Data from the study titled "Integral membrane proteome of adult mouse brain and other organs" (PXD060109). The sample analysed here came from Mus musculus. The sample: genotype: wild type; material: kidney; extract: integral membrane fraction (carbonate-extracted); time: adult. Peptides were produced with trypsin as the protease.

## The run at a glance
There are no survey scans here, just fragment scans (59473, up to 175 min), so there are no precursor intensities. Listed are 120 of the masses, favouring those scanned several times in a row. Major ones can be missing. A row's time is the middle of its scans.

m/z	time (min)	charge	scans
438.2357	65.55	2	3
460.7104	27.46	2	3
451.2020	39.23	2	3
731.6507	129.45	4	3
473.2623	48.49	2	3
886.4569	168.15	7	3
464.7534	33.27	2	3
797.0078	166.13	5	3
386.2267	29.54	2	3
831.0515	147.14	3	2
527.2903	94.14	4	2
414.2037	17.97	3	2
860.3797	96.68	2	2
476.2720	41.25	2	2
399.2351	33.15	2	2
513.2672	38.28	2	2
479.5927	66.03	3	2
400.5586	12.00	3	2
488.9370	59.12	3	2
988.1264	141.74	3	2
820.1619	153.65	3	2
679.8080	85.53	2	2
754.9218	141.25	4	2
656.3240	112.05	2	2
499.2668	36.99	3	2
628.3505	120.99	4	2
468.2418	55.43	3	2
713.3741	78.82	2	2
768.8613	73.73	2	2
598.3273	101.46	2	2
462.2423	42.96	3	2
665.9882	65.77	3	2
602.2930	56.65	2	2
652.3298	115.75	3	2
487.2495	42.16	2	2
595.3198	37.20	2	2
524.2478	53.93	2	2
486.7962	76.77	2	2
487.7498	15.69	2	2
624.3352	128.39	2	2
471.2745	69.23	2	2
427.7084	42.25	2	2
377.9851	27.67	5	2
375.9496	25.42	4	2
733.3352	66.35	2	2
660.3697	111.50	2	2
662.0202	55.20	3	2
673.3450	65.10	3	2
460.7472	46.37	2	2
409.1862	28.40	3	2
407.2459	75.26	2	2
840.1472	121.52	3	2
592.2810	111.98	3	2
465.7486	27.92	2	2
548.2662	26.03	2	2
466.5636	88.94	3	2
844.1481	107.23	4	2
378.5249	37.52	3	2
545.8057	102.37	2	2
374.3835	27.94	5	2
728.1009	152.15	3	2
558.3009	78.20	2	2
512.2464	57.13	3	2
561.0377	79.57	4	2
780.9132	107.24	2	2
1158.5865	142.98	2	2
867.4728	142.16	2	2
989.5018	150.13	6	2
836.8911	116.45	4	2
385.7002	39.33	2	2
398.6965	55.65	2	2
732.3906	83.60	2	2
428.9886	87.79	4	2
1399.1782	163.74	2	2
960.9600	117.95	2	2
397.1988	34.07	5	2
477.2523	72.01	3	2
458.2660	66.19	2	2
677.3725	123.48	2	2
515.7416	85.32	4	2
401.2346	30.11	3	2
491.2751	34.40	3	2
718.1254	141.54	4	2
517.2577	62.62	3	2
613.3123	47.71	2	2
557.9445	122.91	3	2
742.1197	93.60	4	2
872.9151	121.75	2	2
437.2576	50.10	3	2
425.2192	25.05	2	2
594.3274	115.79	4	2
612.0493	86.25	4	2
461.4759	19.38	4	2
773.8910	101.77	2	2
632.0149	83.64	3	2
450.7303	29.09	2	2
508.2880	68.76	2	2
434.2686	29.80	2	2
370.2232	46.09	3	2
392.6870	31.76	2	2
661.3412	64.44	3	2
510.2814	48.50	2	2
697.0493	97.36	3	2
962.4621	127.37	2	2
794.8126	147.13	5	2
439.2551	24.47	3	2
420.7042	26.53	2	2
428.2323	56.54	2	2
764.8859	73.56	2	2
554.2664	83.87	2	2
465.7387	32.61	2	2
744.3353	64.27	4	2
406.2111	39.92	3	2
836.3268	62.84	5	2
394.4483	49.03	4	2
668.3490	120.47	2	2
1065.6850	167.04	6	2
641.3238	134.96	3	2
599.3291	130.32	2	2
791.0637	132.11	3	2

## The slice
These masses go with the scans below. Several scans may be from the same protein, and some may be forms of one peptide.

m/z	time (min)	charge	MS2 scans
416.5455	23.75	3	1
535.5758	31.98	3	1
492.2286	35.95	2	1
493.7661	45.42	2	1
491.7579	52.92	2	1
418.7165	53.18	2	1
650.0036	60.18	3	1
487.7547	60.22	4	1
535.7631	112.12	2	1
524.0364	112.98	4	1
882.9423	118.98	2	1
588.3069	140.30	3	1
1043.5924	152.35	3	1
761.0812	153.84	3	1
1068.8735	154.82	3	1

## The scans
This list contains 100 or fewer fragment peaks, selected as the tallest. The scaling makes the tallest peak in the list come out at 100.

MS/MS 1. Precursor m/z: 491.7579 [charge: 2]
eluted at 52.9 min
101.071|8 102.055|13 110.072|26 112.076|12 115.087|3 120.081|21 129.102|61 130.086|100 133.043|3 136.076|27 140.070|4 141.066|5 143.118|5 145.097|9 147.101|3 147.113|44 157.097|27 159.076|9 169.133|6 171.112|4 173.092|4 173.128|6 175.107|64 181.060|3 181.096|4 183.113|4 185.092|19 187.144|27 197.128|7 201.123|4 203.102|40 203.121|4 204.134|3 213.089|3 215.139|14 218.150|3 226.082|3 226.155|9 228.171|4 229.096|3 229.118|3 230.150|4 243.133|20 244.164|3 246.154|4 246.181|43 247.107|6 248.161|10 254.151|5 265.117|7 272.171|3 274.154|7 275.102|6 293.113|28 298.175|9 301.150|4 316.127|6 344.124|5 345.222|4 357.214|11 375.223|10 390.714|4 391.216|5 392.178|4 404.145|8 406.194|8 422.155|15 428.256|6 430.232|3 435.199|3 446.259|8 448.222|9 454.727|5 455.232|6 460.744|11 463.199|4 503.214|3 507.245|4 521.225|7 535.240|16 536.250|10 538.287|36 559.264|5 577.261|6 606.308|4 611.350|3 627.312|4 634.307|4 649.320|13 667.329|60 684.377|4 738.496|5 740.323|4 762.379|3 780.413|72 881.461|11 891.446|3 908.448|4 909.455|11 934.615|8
Assignments: 147.113 y1, 246.181 y2, 375.223 y3, 538.287 y4, 667.329 y5, 780.413 y6, 390.714 y6++, 881.461 y7, 203.102 b2, 129.102 y1-H2O, 130.086 y1-NH3, 228.171 y2-H2O, 357.214 y3-H2O, 649.320 y5-H2O, 185.092 b2-H2O, 298.175 b3-H2O, 175.107 a2, 187.144 internal TI-CO, 197.128 internal TI-H2O, 201.123 internal EV-CO, 215.139 internal TI, 229.118 internal EV, 243.133 internal IE, 265.117 internal EY-CO, 275.102 internal EY-H2O, 293.113 internal EY, 392.178 internal YEV, 404.145 internal EYE-H2O, 406.194 internal IEY, 422.155 internal EYE, 507.245 internal TIEY, 521.225 internal EYEV, 535.240 internal IEYE, 102.055 E immonium, 136.076 Y immonium
First choice: TTIEYEVK
Confidence: very strong
Other possibilities: none

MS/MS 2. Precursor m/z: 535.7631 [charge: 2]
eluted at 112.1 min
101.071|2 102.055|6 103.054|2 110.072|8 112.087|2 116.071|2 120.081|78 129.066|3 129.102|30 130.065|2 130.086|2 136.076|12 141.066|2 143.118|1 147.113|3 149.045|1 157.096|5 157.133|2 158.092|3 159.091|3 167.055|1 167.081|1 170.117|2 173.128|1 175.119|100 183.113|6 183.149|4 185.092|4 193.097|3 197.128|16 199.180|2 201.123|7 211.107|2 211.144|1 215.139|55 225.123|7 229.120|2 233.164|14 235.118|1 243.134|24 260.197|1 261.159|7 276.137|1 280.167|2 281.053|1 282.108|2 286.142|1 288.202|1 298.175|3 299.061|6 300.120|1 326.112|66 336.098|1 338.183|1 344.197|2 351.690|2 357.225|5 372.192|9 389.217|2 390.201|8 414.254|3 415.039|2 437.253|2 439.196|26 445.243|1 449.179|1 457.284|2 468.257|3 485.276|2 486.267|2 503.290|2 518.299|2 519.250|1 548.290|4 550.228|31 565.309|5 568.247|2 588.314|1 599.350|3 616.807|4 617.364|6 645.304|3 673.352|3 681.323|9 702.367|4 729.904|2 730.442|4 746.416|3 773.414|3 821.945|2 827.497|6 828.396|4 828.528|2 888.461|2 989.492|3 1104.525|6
Assignments: no ion series assigned
First choice: unassigned
Part of the spectrum fits: GVEVDPSLIKDTWHQVYR [z=4] - 157.096 b2, 175.119 y1, 286.142 b3, 338.183 y2, 437.253 y3, 565.309 y4, 702.367 y5, 989.492 y7, 1104.525 y8

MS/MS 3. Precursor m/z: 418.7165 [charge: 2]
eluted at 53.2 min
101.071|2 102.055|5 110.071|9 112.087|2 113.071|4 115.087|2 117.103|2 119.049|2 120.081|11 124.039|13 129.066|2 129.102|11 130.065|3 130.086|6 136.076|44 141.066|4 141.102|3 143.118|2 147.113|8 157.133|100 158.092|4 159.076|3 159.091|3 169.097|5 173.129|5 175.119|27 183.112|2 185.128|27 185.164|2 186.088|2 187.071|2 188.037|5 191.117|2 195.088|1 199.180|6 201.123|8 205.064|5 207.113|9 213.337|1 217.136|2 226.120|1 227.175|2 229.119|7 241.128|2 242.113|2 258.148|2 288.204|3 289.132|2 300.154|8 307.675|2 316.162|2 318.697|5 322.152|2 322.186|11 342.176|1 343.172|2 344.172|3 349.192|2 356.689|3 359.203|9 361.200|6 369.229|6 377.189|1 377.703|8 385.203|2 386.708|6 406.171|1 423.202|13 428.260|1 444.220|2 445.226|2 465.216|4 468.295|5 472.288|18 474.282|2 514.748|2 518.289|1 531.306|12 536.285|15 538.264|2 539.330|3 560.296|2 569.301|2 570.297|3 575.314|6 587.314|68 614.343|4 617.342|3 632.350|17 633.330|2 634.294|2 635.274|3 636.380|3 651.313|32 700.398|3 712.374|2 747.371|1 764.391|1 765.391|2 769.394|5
Assignments: 175.119 y1, 322.186 y2, 538.264 y4, 765.391 y6, 185.128 b2, 158.092 y1-NH3, 634.294 y5-H2O, 635.274 y5-NH3, 747.371 y6-H2O, 157.133 a2, 112.087 R-NH3 immonium, 120.081 F immonium
First choice: ALNTDFR
Confidence: strong
Other possibilities: none

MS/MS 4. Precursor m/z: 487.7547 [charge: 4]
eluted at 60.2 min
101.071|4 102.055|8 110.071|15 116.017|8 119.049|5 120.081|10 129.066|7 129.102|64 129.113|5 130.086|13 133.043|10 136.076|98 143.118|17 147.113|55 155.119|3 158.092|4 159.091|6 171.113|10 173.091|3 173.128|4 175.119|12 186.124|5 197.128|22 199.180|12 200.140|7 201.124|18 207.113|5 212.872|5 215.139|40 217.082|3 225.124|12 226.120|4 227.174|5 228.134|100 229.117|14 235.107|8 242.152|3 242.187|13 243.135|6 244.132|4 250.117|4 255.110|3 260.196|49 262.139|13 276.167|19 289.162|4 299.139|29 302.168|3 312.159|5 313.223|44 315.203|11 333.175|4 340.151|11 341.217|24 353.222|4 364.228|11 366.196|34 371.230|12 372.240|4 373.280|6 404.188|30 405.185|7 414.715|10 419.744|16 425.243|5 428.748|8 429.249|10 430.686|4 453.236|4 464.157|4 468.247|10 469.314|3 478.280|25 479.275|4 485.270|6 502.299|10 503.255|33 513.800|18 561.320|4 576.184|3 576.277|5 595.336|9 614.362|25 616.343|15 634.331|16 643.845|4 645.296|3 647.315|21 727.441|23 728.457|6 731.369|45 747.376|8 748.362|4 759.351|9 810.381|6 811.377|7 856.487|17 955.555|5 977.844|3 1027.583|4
Assignments: 147.113 y1, 315.203 y3, 429.249 y4, 614.362 y6, 727.441 y7, 364.228 y7++, 856.487 y8, 428.748 y8++, 955.555 y9, 478.280 y9++, 513.800 y10++, 595.336 y11++, 242.187 b2, 371.230 b3, 485.270 b4, 243.135 b4++, 645.296 b5, 759.351 b6, 129.102 y1-H2O, 130.086 y1-NH3, 200.140 y2-H2O, 201.124 y2-NH3, 419.744 y8-H2O++, 643.845 y12-NH3++, 353.222 b3-H2O, 468.247 b4-NH3, 102.055 E immonium, 133.043 C(cam) immonium, 136.076 Y immonium
First choice: KLENC(+57.02)NYAVELGKNPAK
Confidence: very strong
Other possibilities: none
Likely also present: YYAGWADK [z=2] - 262.139 y2, 333.175 y3, 576.277 y5, 647.315 y6, 810.381 y7

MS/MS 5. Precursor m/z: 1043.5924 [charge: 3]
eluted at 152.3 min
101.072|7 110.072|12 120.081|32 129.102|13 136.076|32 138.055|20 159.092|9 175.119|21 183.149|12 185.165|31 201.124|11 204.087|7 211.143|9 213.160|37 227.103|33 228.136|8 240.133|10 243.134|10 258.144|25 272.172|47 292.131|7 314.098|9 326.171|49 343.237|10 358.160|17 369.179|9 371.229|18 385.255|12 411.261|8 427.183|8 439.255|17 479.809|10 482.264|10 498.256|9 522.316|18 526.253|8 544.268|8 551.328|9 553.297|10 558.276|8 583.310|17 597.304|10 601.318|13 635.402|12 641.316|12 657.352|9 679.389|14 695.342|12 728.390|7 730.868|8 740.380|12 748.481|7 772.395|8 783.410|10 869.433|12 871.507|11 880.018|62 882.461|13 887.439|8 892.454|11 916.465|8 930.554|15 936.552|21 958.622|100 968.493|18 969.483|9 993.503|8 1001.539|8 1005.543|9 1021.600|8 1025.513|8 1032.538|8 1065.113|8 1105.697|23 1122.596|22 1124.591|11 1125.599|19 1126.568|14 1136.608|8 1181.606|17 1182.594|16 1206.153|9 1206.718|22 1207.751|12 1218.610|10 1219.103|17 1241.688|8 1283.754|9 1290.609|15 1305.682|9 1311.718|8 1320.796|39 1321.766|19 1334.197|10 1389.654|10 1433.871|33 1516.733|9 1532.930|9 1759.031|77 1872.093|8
Assignments: 175.119 y1, 272.172 y2, 385.255 y3, 522.316 y4, 635.402 y5, 748.481 y6, 958.622 y8, 479.809 y8++, 1105.697 y9, 1206.718 y10, 1320.796 y11, 1433.871 y12, 1532.930 y13, 1759.031 y15, 880.018 y15++, 1872.093 y16, 936.552 y16++, 1021.600 y18++, 1065.113 y19++, 213.160 b2, 544.268 b5, 657.352 b6, 887.439 b8, 871.507 y15-NH3++, 526.253 b5-H2O, 740.380 b7-H2O, 869.433 b8-H2O, 1126.568 b11-H2O, 185.165 a2, 183.149 internal IP-CO, 201.124 internal SL, 211.143 internal IP, 227.103 internal PE, 228.136 internal IN, 240.133 internal LSG-H2O, 243.134 internal LE, 258.144 internal LSG, 326.171 internal PEV, 358.160 internal LED, 371.229 internal LSGL, 439.255 internal IPEV, 553.297 internal PEVIN, 110.072 H immonium, 120.081 F immonium
First choice: VLEDSLTELSGLIPEVINTFPILLHIPR
Confidence: very strong
Other possibilities: none

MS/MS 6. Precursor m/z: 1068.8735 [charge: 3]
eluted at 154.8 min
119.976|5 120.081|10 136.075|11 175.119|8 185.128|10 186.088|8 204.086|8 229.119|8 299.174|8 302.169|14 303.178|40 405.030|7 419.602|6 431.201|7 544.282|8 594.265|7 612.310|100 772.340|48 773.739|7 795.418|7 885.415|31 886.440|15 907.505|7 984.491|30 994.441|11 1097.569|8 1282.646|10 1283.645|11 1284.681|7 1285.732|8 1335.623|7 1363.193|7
Assignments: 175.119 y1, 303.178 y2, 612.310 y5, 772.340 y6, 885.415 y7, 984.491 y8, 1097.569 y9, 1282.646 y11, 185.128 b2, 544.282 b5, 994.441 b9, 186.088 internal GQ, 229.119 internal ID, 299.174 internal IGQ, 136.075 Y immonium, 1283.645 y11 isotope
First choice: ALIDMYTEGILDLTEMIGQLVLC(+57.02)PPDQR
Confidence: strong
Other possibilities: none

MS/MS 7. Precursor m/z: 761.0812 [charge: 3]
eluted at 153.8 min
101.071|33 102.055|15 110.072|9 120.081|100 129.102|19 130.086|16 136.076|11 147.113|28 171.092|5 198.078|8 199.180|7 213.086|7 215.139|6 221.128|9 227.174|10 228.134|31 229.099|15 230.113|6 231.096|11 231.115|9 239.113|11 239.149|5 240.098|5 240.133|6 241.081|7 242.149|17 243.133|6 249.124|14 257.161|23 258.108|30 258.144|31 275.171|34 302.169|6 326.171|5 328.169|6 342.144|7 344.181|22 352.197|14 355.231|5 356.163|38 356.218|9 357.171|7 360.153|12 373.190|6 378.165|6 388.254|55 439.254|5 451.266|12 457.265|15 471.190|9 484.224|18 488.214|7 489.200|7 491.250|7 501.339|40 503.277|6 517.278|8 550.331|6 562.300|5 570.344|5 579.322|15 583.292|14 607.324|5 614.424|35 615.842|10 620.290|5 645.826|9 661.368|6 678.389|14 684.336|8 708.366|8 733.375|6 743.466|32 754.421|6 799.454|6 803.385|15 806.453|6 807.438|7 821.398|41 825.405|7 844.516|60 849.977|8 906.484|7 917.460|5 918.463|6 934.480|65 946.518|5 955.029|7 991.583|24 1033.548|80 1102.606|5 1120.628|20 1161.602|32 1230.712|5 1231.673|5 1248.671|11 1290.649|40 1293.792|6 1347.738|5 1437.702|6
Assignments: 147.113 y1, 275.171 y2, 388.254 y3, 501.339 y4, 614.424 y5, 743.466 y6, 844.516 y7, 991.583 y8, 1120.628 y9, 1248.671 y10, 1347.738 y11, 799.454 y13++, 849.977 y14++, 356.163 b3, 484.224 b4, 583.292 b5, 684.336 b6, 821.398 b7, 934.480 b8, 1033.548 b9, 517.278 b9++, 1161.602 b10, 1290.649 b11, 645.826 b11++, 1437.702 b12, 129.102 y1-H2O, 130.086 y1-NH3, 257.161 y2-H2O, 258.144 y2-NH3, 1102.606 y9-H2O, 615.842 y10-H2O++, 955.029 y16-NH3++, 803.385 b7-H2O, 917.460 b8-NH3, 825.405 b14-H2O++, 229.099 a2, 328.169 a3, 906.484 a8, 199.180 internal II-CO, 213.086 internal TE-H2O, 215.139 internal EI-CO, 221.128 internal FT-CO, 227.174 internal II, 228.134 internal VQ, 230.113 internal QE-CO, 231.096 internal TE, 239.113 internal TH, 240.098 internal QE-H2O, 242.149 internal IQ, 243.133 internal EI, 249.124 internal FT, 258.108 internal QE, 326.171 internal TEI-H2O, 344.181 internal TEI, 352.197 internal THL, 355.231 internal IIQ, 356.218 internal EII, 360.153 internal EFT-H2O, 378.165 internal EFT, 451.266 internal VTHL, 457.265 internal TEII, 491.250 internal FTEI, 101.071 Q immonium, 102.055 E immonium, 110.072 H immonium, 120.081 F immonium, 918.463 b8-NH3 isotope
First choice: C(+39.99)IVQVTHLVQEFTEIIIQK
Confidence: moderate
Other possibilities: none

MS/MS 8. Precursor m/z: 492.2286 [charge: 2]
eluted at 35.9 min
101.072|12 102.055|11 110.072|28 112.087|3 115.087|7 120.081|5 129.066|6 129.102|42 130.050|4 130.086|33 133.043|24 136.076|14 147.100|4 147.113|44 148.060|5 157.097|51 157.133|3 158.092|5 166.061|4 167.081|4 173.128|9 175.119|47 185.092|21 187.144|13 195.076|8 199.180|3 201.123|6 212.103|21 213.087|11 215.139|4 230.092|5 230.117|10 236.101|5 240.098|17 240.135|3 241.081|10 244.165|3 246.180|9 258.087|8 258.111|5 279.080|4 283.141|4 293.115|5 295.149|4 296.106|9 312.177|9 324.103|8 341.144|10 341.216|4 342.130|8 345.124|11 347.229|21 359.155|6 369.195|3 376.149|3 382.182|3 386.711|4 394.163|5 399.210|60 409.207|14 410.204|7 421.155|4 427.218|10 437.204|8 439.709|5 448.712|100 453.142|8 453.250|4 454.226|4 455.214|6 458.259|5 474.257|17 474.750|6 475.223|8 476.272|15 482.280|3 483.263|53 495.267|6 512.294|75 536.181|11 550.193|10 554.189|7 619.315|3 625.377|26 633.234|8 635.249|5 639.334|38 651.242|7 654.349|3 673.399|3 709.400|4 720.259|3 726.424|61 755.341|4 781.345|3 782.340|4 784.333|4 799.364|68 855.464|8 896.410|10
Assignments: 147.113 y1, 246.180 y2, 347.229 y3, 476.272 y4, 639.334 y5, 799.364 y6, 896.410 y7, 448.712 y7++, 185.092 b2, 345.124 b3, 129.102 y1-H2O, 130.086 y1-NH3, 458.259 y4-H2O, 781.345 y6-H2O, 782.340 y6-NH3, 439.709 y7-H2O++, 167.081 b2-H2O, 720.259 b6-H2O, 157.097 a2, 376.149 internal YET-H2O, 394.163 internal YET, 421.155 internal PC(+57.02)Y, 453.142 internal C(+57.02)YE, 550.193 internal PC(+57.02)YE, 554.189 internal C(+57.02)YET, 651.242 internal PC(+57.02)YET, 102.055 E immonium, 133.043 C(cam) immonium, 136.076 Y immonium
First choice: SPC(+57.02)YETVK
Confidence: very strong
Other possibilities: none

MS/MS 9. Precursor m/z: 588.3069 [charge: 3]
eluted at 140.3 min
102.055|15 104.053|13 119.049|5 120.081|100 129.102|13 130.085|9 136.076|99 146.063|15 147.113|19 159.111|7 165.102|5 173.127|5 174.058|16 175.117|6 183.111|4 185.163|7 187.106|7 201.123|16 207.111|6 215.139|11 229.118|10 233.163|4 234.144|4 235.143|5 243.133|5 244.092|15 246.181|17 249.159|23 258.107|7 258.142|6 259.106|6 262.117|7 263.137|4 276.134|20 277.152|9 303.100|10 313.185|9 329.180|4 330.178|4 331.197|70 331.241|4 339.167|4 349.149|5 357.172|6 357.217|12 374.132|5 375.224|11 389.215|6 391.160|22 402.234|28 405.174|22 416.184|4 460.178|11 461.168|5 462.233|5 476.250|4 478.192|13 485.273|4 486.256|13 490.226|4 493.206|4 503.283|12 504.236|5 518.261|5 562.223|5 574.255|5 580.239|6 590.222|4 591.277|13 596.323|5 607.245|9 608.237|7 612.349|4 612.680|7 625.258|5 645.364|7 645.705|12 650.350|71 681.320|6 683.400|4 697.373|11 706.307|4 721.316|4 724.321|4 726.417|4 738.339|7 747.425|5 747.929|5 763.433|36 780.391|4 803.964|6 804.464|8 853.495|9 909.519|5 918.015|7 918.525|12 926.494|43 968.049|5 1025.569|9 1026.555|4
Assignments: 147.113 y1, 246.181 y2, 375.224 y3, 503.283 y4, 650.350 y5, 763.433 y6, 926.494 y7, 1025.569 y8, 201.123 b2, 462.233 b4, 591.277 b5, 738.339 b6, 129.102 y1-H2O, 130.085 y1-NH3, 357.217 y3-H2O, 485.273 y4-H2O, 486.256 y4-NH3, 183.111 b2-H2O, 330.178 b3-H2O, 574.255 b5-NH3, 721.316 b6-NH3, 173.127 a2, 229.118 internal EV, 235.143 internal VY-CO, 244.092 internal NE, 249.159 internal YI-CO, 258.107 internal QE, 262.117 internal FN, 263.137 internal VY, 276.134 internal FQ, 277.152 internal YI, 349.149 internal SFN, 389.215 internal IFQ, 391.160 internal FNE, 405.174 internal FQE, 478.192 internal SFNE, 490.226 internal NEFV, 518.261 internal IFQE, 102.055 E immonium, 120.081 F immonium, 136.076 Y immonium
First choice: ISFNEFVYIFQEVK
Confidence: very strong
Other possibilities: none

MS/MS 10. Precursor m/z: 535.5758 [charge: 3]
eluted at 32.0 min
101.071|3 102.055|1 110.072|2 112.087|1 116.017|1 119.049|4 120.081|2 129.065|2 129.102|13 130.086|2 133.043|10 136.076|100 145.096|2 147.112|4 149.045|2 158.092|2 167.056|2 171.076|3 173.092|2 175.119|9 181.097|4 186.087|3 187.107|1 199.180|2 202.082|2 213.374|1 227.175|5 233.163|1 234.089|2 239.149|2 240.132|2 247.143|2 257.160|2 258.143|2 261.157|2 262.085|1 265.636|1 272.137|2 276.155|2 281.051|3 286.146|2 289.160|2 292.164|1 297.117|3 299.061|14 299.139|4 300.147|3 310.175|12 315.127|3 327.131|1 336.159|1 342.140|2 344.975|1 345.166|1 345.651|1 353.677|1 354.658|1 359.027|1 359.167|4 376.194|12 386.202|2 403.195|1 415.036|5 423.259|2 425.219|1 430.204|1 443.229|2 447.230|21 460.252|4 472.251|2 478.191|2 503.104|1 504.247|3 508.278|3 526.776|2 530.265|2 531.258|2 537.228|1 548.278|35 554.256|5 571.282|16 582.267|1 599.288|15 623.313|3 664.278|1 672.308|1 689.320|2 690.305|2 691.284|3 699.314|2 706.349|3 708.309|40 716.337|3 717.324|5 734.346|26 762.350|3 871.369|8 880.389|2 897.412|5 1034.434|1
Assignments: 175.119 y1, 289.160 y2, 376.194 y3, 447.230 y4, 548.278 y5, 708.309 y6, 354.658 y6++, 871.369 y7, 1034.434 y8, 257.160 b2, 386.202 b3, 443.229 b4, 571.282 b5, 286.146 b5++, 734.346 b6, 897.412 b7, 158.092 y1-NH3, 272.137 y2-NH3, 359.167 y3-NH3, 430.204 y4-NH3, 530.265 y5-H2O, 265.636 y5-H2O++, 691.284 y6-NH3, 345.651 y6-H2O++, 239.149 b2-H2O, 240.132 b2-NH3, 120.081 b2-H2O++, 425.219 b4-H2O, 554.256 b5-NH3, 716.337 b6-H2O, 717.324 b6-NH3, 880.389 b7-NH3, 706.349 a6, 145.096 internal TA-CO, 173.092 internal TA, 186.087 internal GQ, 202.082 internal SN, 234.089 internal C(+57.02)T-CO, 262.085 internal C(+57.02)T, 297.117 internal QEG-H2O, 299.139 internal YY-CO, 315.127 internal QEG, 327.131 internal YY, 478.191 internal EGQY, 101.071 Q immonium, 102.055 E immonium, 112.087 R-NH3 immonium, 133.043 C(cam) immonium, 136.076 Y immonium
First choice: KQEGQYYC(+57.02)TASNR
Confidence: very strong
Other possibilities: none

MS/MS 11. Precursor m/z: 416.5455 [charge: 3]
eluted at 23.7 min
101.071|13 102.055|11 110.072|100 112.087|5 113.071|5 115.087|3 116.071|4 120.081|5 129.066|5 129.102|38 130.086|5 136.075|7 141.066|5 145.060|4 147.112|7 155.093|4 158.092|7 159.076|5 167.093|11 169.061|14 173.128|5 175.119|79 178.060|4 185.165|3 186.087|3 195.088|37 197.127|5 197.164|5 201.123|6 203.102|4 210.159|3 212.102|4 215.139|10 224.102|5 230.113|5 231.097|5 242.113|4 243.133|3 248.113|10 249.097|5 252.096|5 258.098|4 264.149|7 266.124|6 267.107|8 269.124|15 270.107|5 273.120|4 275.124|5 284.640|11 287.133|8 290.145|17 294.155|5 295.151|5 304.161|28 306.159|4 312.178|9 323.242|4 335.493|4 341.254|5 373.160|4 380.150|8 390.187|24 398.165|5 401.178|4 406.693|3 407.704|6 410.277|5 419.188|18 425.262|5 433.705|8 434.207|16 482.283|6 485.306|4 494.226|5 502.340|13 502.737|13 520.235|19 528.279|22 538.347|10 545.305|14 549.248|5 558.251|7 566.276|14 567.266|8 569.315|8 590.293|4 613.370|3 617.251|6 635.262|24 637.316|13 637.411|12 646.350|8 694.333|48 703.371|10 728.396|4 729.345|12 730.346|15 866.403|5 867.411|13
Assignments: 175.119 y1, 290.145 y2, 419.188 y3, 520.235 y4, 635.262 y5, 341.254 b3, 485.306 b5, 613.370 b6, 728.396 b7, 158.092 y1-NH3, 273.120 y2-NH3, 401.178 y3-H2O, 617.251 y5-H2O, 373.160 y6-H2O++, 210.159 b2-H2O, 323.242 b3-H2O, 410.277 b4-H2O, 101.071 Q immonium, 102.055 E immonium, 112.087 R-NH3 immonium
First choice: KVLSGQDTEDR
Confidence: very strong
Other possibilities: none

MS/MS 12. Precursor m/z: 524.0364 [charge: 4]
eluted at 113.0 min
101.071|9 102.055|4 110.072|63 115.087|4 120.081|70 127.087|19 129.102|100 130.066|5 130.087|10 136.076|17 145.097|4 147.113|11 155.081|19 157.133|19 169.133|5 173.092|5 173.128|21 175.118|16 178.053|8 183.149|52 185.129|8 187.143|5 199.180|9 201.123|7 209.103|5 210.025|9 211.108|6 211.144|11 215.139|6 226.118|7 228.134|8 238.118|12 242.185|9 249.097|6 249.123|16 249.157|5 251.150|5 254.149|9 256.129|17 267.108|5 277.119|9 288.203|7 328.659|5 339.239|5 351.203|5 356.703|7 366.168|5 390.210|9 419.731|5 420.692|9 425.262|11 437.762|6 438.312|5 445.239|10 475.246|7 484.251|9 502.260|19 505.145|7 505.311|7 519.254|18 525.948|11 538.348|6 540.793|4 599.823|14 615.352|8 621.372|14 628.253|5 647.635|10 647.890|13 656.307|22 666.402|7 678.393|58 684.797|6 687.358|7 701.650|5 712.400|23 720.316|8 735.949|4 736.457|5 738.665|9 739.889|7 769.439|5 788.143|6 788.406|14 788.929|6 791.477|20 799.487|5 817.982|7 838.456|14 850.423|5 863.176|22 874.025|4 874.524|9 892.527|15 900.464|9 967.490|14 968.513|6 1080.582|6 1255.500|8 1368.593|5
Assignments: 175.118 y1, 288.203 y2, 425.262 y3, 538.348 y4, 666.402 y5, 838.456 y7, 419.731 y7++, 967.490 y8, 484.251 y8++, 1080.582 y9, 540.793 y9++, 739.889 y13++, 788.406 y14++, 525.948 y14+++, 277.119 b2, 390.210 b3, 615.352 b5, 712.400 b6, 356.703 b6++, 769.439 b7, 900.464 b8, 475.246 y8-H2O++, 249.123 a2, 339.239 internal IKP, 101.071 Q immonium, 102.055 E immonium, 110.072 H immonium, 120.081 F immonium
First choice: FEIKPPGMIIEGDQLHIR
Confidence: very strong
Other possibilities: none

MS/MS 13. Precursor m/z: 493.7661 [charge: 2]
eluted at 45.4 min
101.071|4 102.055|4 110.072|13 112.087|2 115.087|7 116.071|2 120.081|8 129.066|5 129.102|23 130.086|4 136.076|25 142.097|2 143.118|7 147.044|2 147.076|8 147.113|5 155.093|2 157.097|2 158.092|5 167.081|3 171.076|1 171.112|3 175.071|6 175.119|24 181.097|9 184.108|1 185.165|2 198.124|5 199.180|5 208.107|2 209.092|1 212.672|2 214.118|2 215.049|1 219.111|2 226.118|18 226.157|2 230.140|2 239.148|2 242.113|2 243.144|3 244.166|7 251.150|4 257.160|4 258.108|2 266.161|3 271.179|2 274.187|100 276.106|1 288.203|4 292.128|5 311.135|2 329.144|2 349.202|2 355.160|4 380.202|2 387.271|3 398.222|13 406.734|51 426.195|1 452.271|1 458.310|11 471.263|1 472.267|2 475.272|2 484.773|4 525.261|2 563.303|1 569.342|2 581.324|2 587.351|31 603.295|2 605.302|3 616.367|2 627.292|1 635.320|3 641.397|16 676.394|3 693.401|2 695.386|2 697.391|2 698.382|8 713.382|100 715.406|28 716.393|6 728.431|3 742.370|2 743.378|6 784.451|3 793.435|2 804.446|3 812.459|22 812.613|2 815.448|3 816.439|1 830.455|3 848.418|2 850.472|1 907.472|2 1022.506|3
Assignments: 175.119 y1, 288.203 y2, 387.271 y3, 458.310 y4, 587.351 y5, 715.406 y6, 812.459 y7, 406.734 y7++, 175.071 b2, 158.092 y1-NH3, 271.179 y2-NH3, 569.342 y5-H2O, 698.382 y6-NH3, 349.202 y6-H2O++, 398.222 y7-NH3++, 147.076 a2, 311.135 internal QEA-H2O, 329.144 internal QEA, 355.160 internal PQE, 426.195 internal PQEA, 101.071 Q immonium, 102.055 E immonium, 112.087 R-NH3 immonium
First choice: SSPQEAVLR
Confidence: very strong
Other possibilities: none

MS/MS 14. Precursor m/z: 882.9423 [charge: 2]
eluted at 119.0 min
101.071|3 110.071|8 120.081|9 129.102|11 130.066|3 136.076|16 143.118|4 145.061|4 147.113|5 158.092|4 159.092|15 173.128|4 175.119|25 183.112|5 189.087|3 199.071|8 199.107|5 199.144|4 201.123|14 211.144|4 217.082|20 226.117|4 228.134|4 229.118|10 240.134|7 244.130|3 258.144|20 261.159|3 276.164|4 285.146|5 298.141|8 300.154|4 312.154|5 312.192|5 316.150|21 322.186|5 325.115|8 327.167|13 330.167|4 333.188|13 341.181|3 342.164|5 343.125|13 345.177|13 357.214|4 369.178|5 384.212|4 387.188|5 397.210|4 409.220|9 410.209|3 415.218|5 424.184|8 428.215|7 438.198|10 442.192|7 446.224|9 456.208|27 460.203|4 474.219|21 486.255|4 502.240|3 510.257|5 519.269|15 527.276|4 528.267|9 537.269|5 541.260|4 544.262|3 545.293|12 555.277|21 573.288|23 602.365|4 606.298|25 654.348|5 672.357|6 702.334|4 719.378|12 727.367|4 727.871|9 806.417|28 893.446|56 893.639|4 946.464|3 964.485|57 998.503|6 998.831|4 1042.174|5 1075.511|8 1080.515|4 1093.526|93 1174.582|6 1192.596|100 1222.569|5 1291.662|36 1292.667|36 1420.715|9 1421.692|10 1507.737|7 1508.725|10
Assignments: 175.119 y1, 276.164 y2, 333.188 y3, 519.269 y4, 606.298 y5, 719.378 y6, 806.417 y7, 893.446 y8, 964.485 y9, 1093.526 y10, 1192.596 y11, 1291.662 y12, 1420.715 y13, 1507.737 y14, 145.061 b2, 258.144 b3, 345.177 b4, 474.219 b5, 573.288 b6, 672.357 b7, 158.092 y1-NH3, 502.240 y4-NH3, 1075.511 y10-H2O, 1174.582 y11-H2O, 240.134 b3-H2O, 327.167 b4-H2O, 456.208 b5-H2O, 555.277 b6-H2O, 654.348 b7-H2O, 446.224 a5, 545.293 a6, 173.128 internal LS-CO, 183.112 internal LS-H2O, 189.087 internal SE-CO, 199.071 internal SE-H2O, 199.144 internal VV, 201.123 internal LS, 217.082 internal SE, 229.118 internal EV, 298.141 internal SEV-H2O, 300.154 internal VEA, 312.154 internal LSE-H2O, 316.150 internal SEV, 330.167 internal LSE, 387.188 internal GLSE, 415.218 internal SEVV, 159.092 W immonium, 1292.667 y12 isotope
First choice: SGLSEVVEASSLSWGTR
Confidence: very strong
Other possibilities: none

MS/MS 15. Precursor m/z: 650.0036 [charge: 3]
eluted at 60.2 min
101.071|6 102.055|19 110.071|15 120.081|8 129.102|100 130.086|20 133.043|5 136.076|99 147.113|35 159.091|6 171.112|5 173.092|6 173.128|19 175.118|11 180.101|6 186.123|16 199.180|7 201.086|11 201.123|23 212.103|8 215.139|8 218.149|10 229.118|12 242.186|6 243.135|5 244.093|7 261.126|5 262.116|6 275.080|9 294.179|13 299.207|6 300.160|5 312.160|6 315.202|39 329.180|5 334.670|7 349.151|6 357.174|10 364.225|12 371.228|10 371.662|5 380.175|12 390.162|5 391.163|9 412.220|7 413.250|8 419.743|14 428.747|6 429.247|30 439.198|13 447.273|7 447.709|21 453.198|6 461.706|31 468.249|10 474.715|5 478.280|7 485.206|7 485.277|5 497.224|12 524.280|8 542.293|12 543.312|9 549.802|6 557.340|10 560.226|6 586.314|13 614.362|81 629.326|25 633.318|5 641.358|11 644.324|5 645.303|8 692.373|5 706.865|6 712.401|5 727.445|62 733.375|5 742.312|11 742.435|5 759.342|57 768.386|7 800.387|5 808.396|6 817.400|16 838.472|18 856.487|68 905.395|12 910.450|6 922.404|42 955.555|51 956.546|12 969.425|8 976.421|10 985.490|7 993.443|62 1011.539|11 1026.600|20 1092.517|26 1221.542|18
The same neutral mass as scan 4, at another charge and at about the same time. Shared peaks include that scan's y4, y6, y7, y7++, y8, y8++, y9 and y9++.
Assignments: 147.113 y1, 218.149 y2, 315.202 y3, 429.247 y4, 557.340 y5, 614.362 y6, 727.445 y7, 364.225 y7++, 856.487 y8, 428.747 y8++, 955.555 y9, 478.280 y9++, 1026.600 y10, 910.450 y16++, 242.186 b2, 371.228 b3, 485.277 b4, 243.135 b4++, 645.303 b5, 759.342 b6, 380.175 b6++, 922.404 b7, 461.706 b7++, 993.443 b8, 497.224 b8++, 1092.517 b9, 1221.542 b10, 817.400 b14++, 129.102 y1-H2O, 130.086 y1-NH3, 201.123 y2-NH3, 412.220 y4-NH3, 838.472 y8-H2O, 419.743 y8-H2O++, 468.249 b4-NH3, 742.312 b6-NH3, 371.662 b6-NH3++, 453.198 b7-NH3++, 976.421 b8-NH3, 808.396 b14-H2O++, 644.324 precursor-NH3+++, 171.112 internal AV, 186.123 internal GK, 212.103 internal NP, 229.118 internal VE, 244.093 internal EN, 275.080 internal NC(+57.02), 299.207 internal LGK, 349.151 internal NYA, 357.174 internal LEN, 413.250 internal LGKN, 102.055 E immonium, 133.043 C(cam) immonium, 136.076 Y immonium
First choice: KLENC(+57.02)NYAVELGKNPAK
Confidence: very strong
Other possibilities: none

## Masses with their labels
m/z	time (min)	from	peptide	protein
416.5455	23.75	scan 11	KVLSGQDTEDR	Sft2d2
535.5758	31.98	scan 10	KQEGQYYC(+57.02)TASNR	Pecam1
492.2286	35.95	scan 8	SPC(+57.02)YETVK	Tspan4
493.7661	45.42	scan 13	SSPQEAVLR	Tm7sf3
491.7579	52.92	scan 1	TTIEYEVK	Pecam1
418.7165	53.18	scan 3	ALNTDFR	Tm7sf3
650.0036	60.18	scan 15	KLENC(+57.02)NYAVELGKNPAK	Pls3
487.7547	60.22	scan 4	KLENC(+57.02)NYAVELGKNPAK	Pls3
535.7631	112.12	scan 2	not assigned	-
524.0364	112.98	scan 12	FEIKPPGMIIEGDQLHIR	Pecam1
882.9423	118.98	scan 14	SGLSEVVEASSLSWGTR	Sft2d2
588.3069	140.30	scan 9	ISFNEFVYIFQEVK	Pls3
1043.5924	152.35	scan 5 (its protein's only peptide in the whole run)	VLEDSLTELSGLIPEVINTFPILLHIPR	Cyp2d12 (rests on one peptide)
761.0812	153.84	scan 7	C(+39.99)IVQVTHLVQEFTEIIIQK (uncertain)	Pecam1, if the peptide is right
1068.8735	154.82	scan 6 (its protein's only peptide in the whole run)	ALIDMYTEGILDLTEMIGQLVLC(+57.02)PPDQR	Gsta2 (rests on one peptide)

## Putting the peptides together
- Scans 1, 10 and 12: 3 peptides of Platelet endothelial cell adhesion molecule (Pecam1, Q08481). These scans cover residues 109-116, 227-244 and 554-566 of its 727 residues. Scan 7 may belong here too.
- Scans 3 and 13: 2 peptides of Transmembrane 7 superfamily member 3 (Tm7sf3, Q9CRG1). These scans cover residues 43-51 and 461-467 of its 565 residues.
- Scans 4, 9 and 15: 2 peptides of Plastin-3 (Pls3, Q99K51). These scans cover residues 72-85 and 459-475 of its 630 residues.
- Scans 11 and 14: 2 peptides of Vesicle transport protein SFT2B (Sft2d2, Q8VD57). These scans cover residues 6-33 of its 159 residues.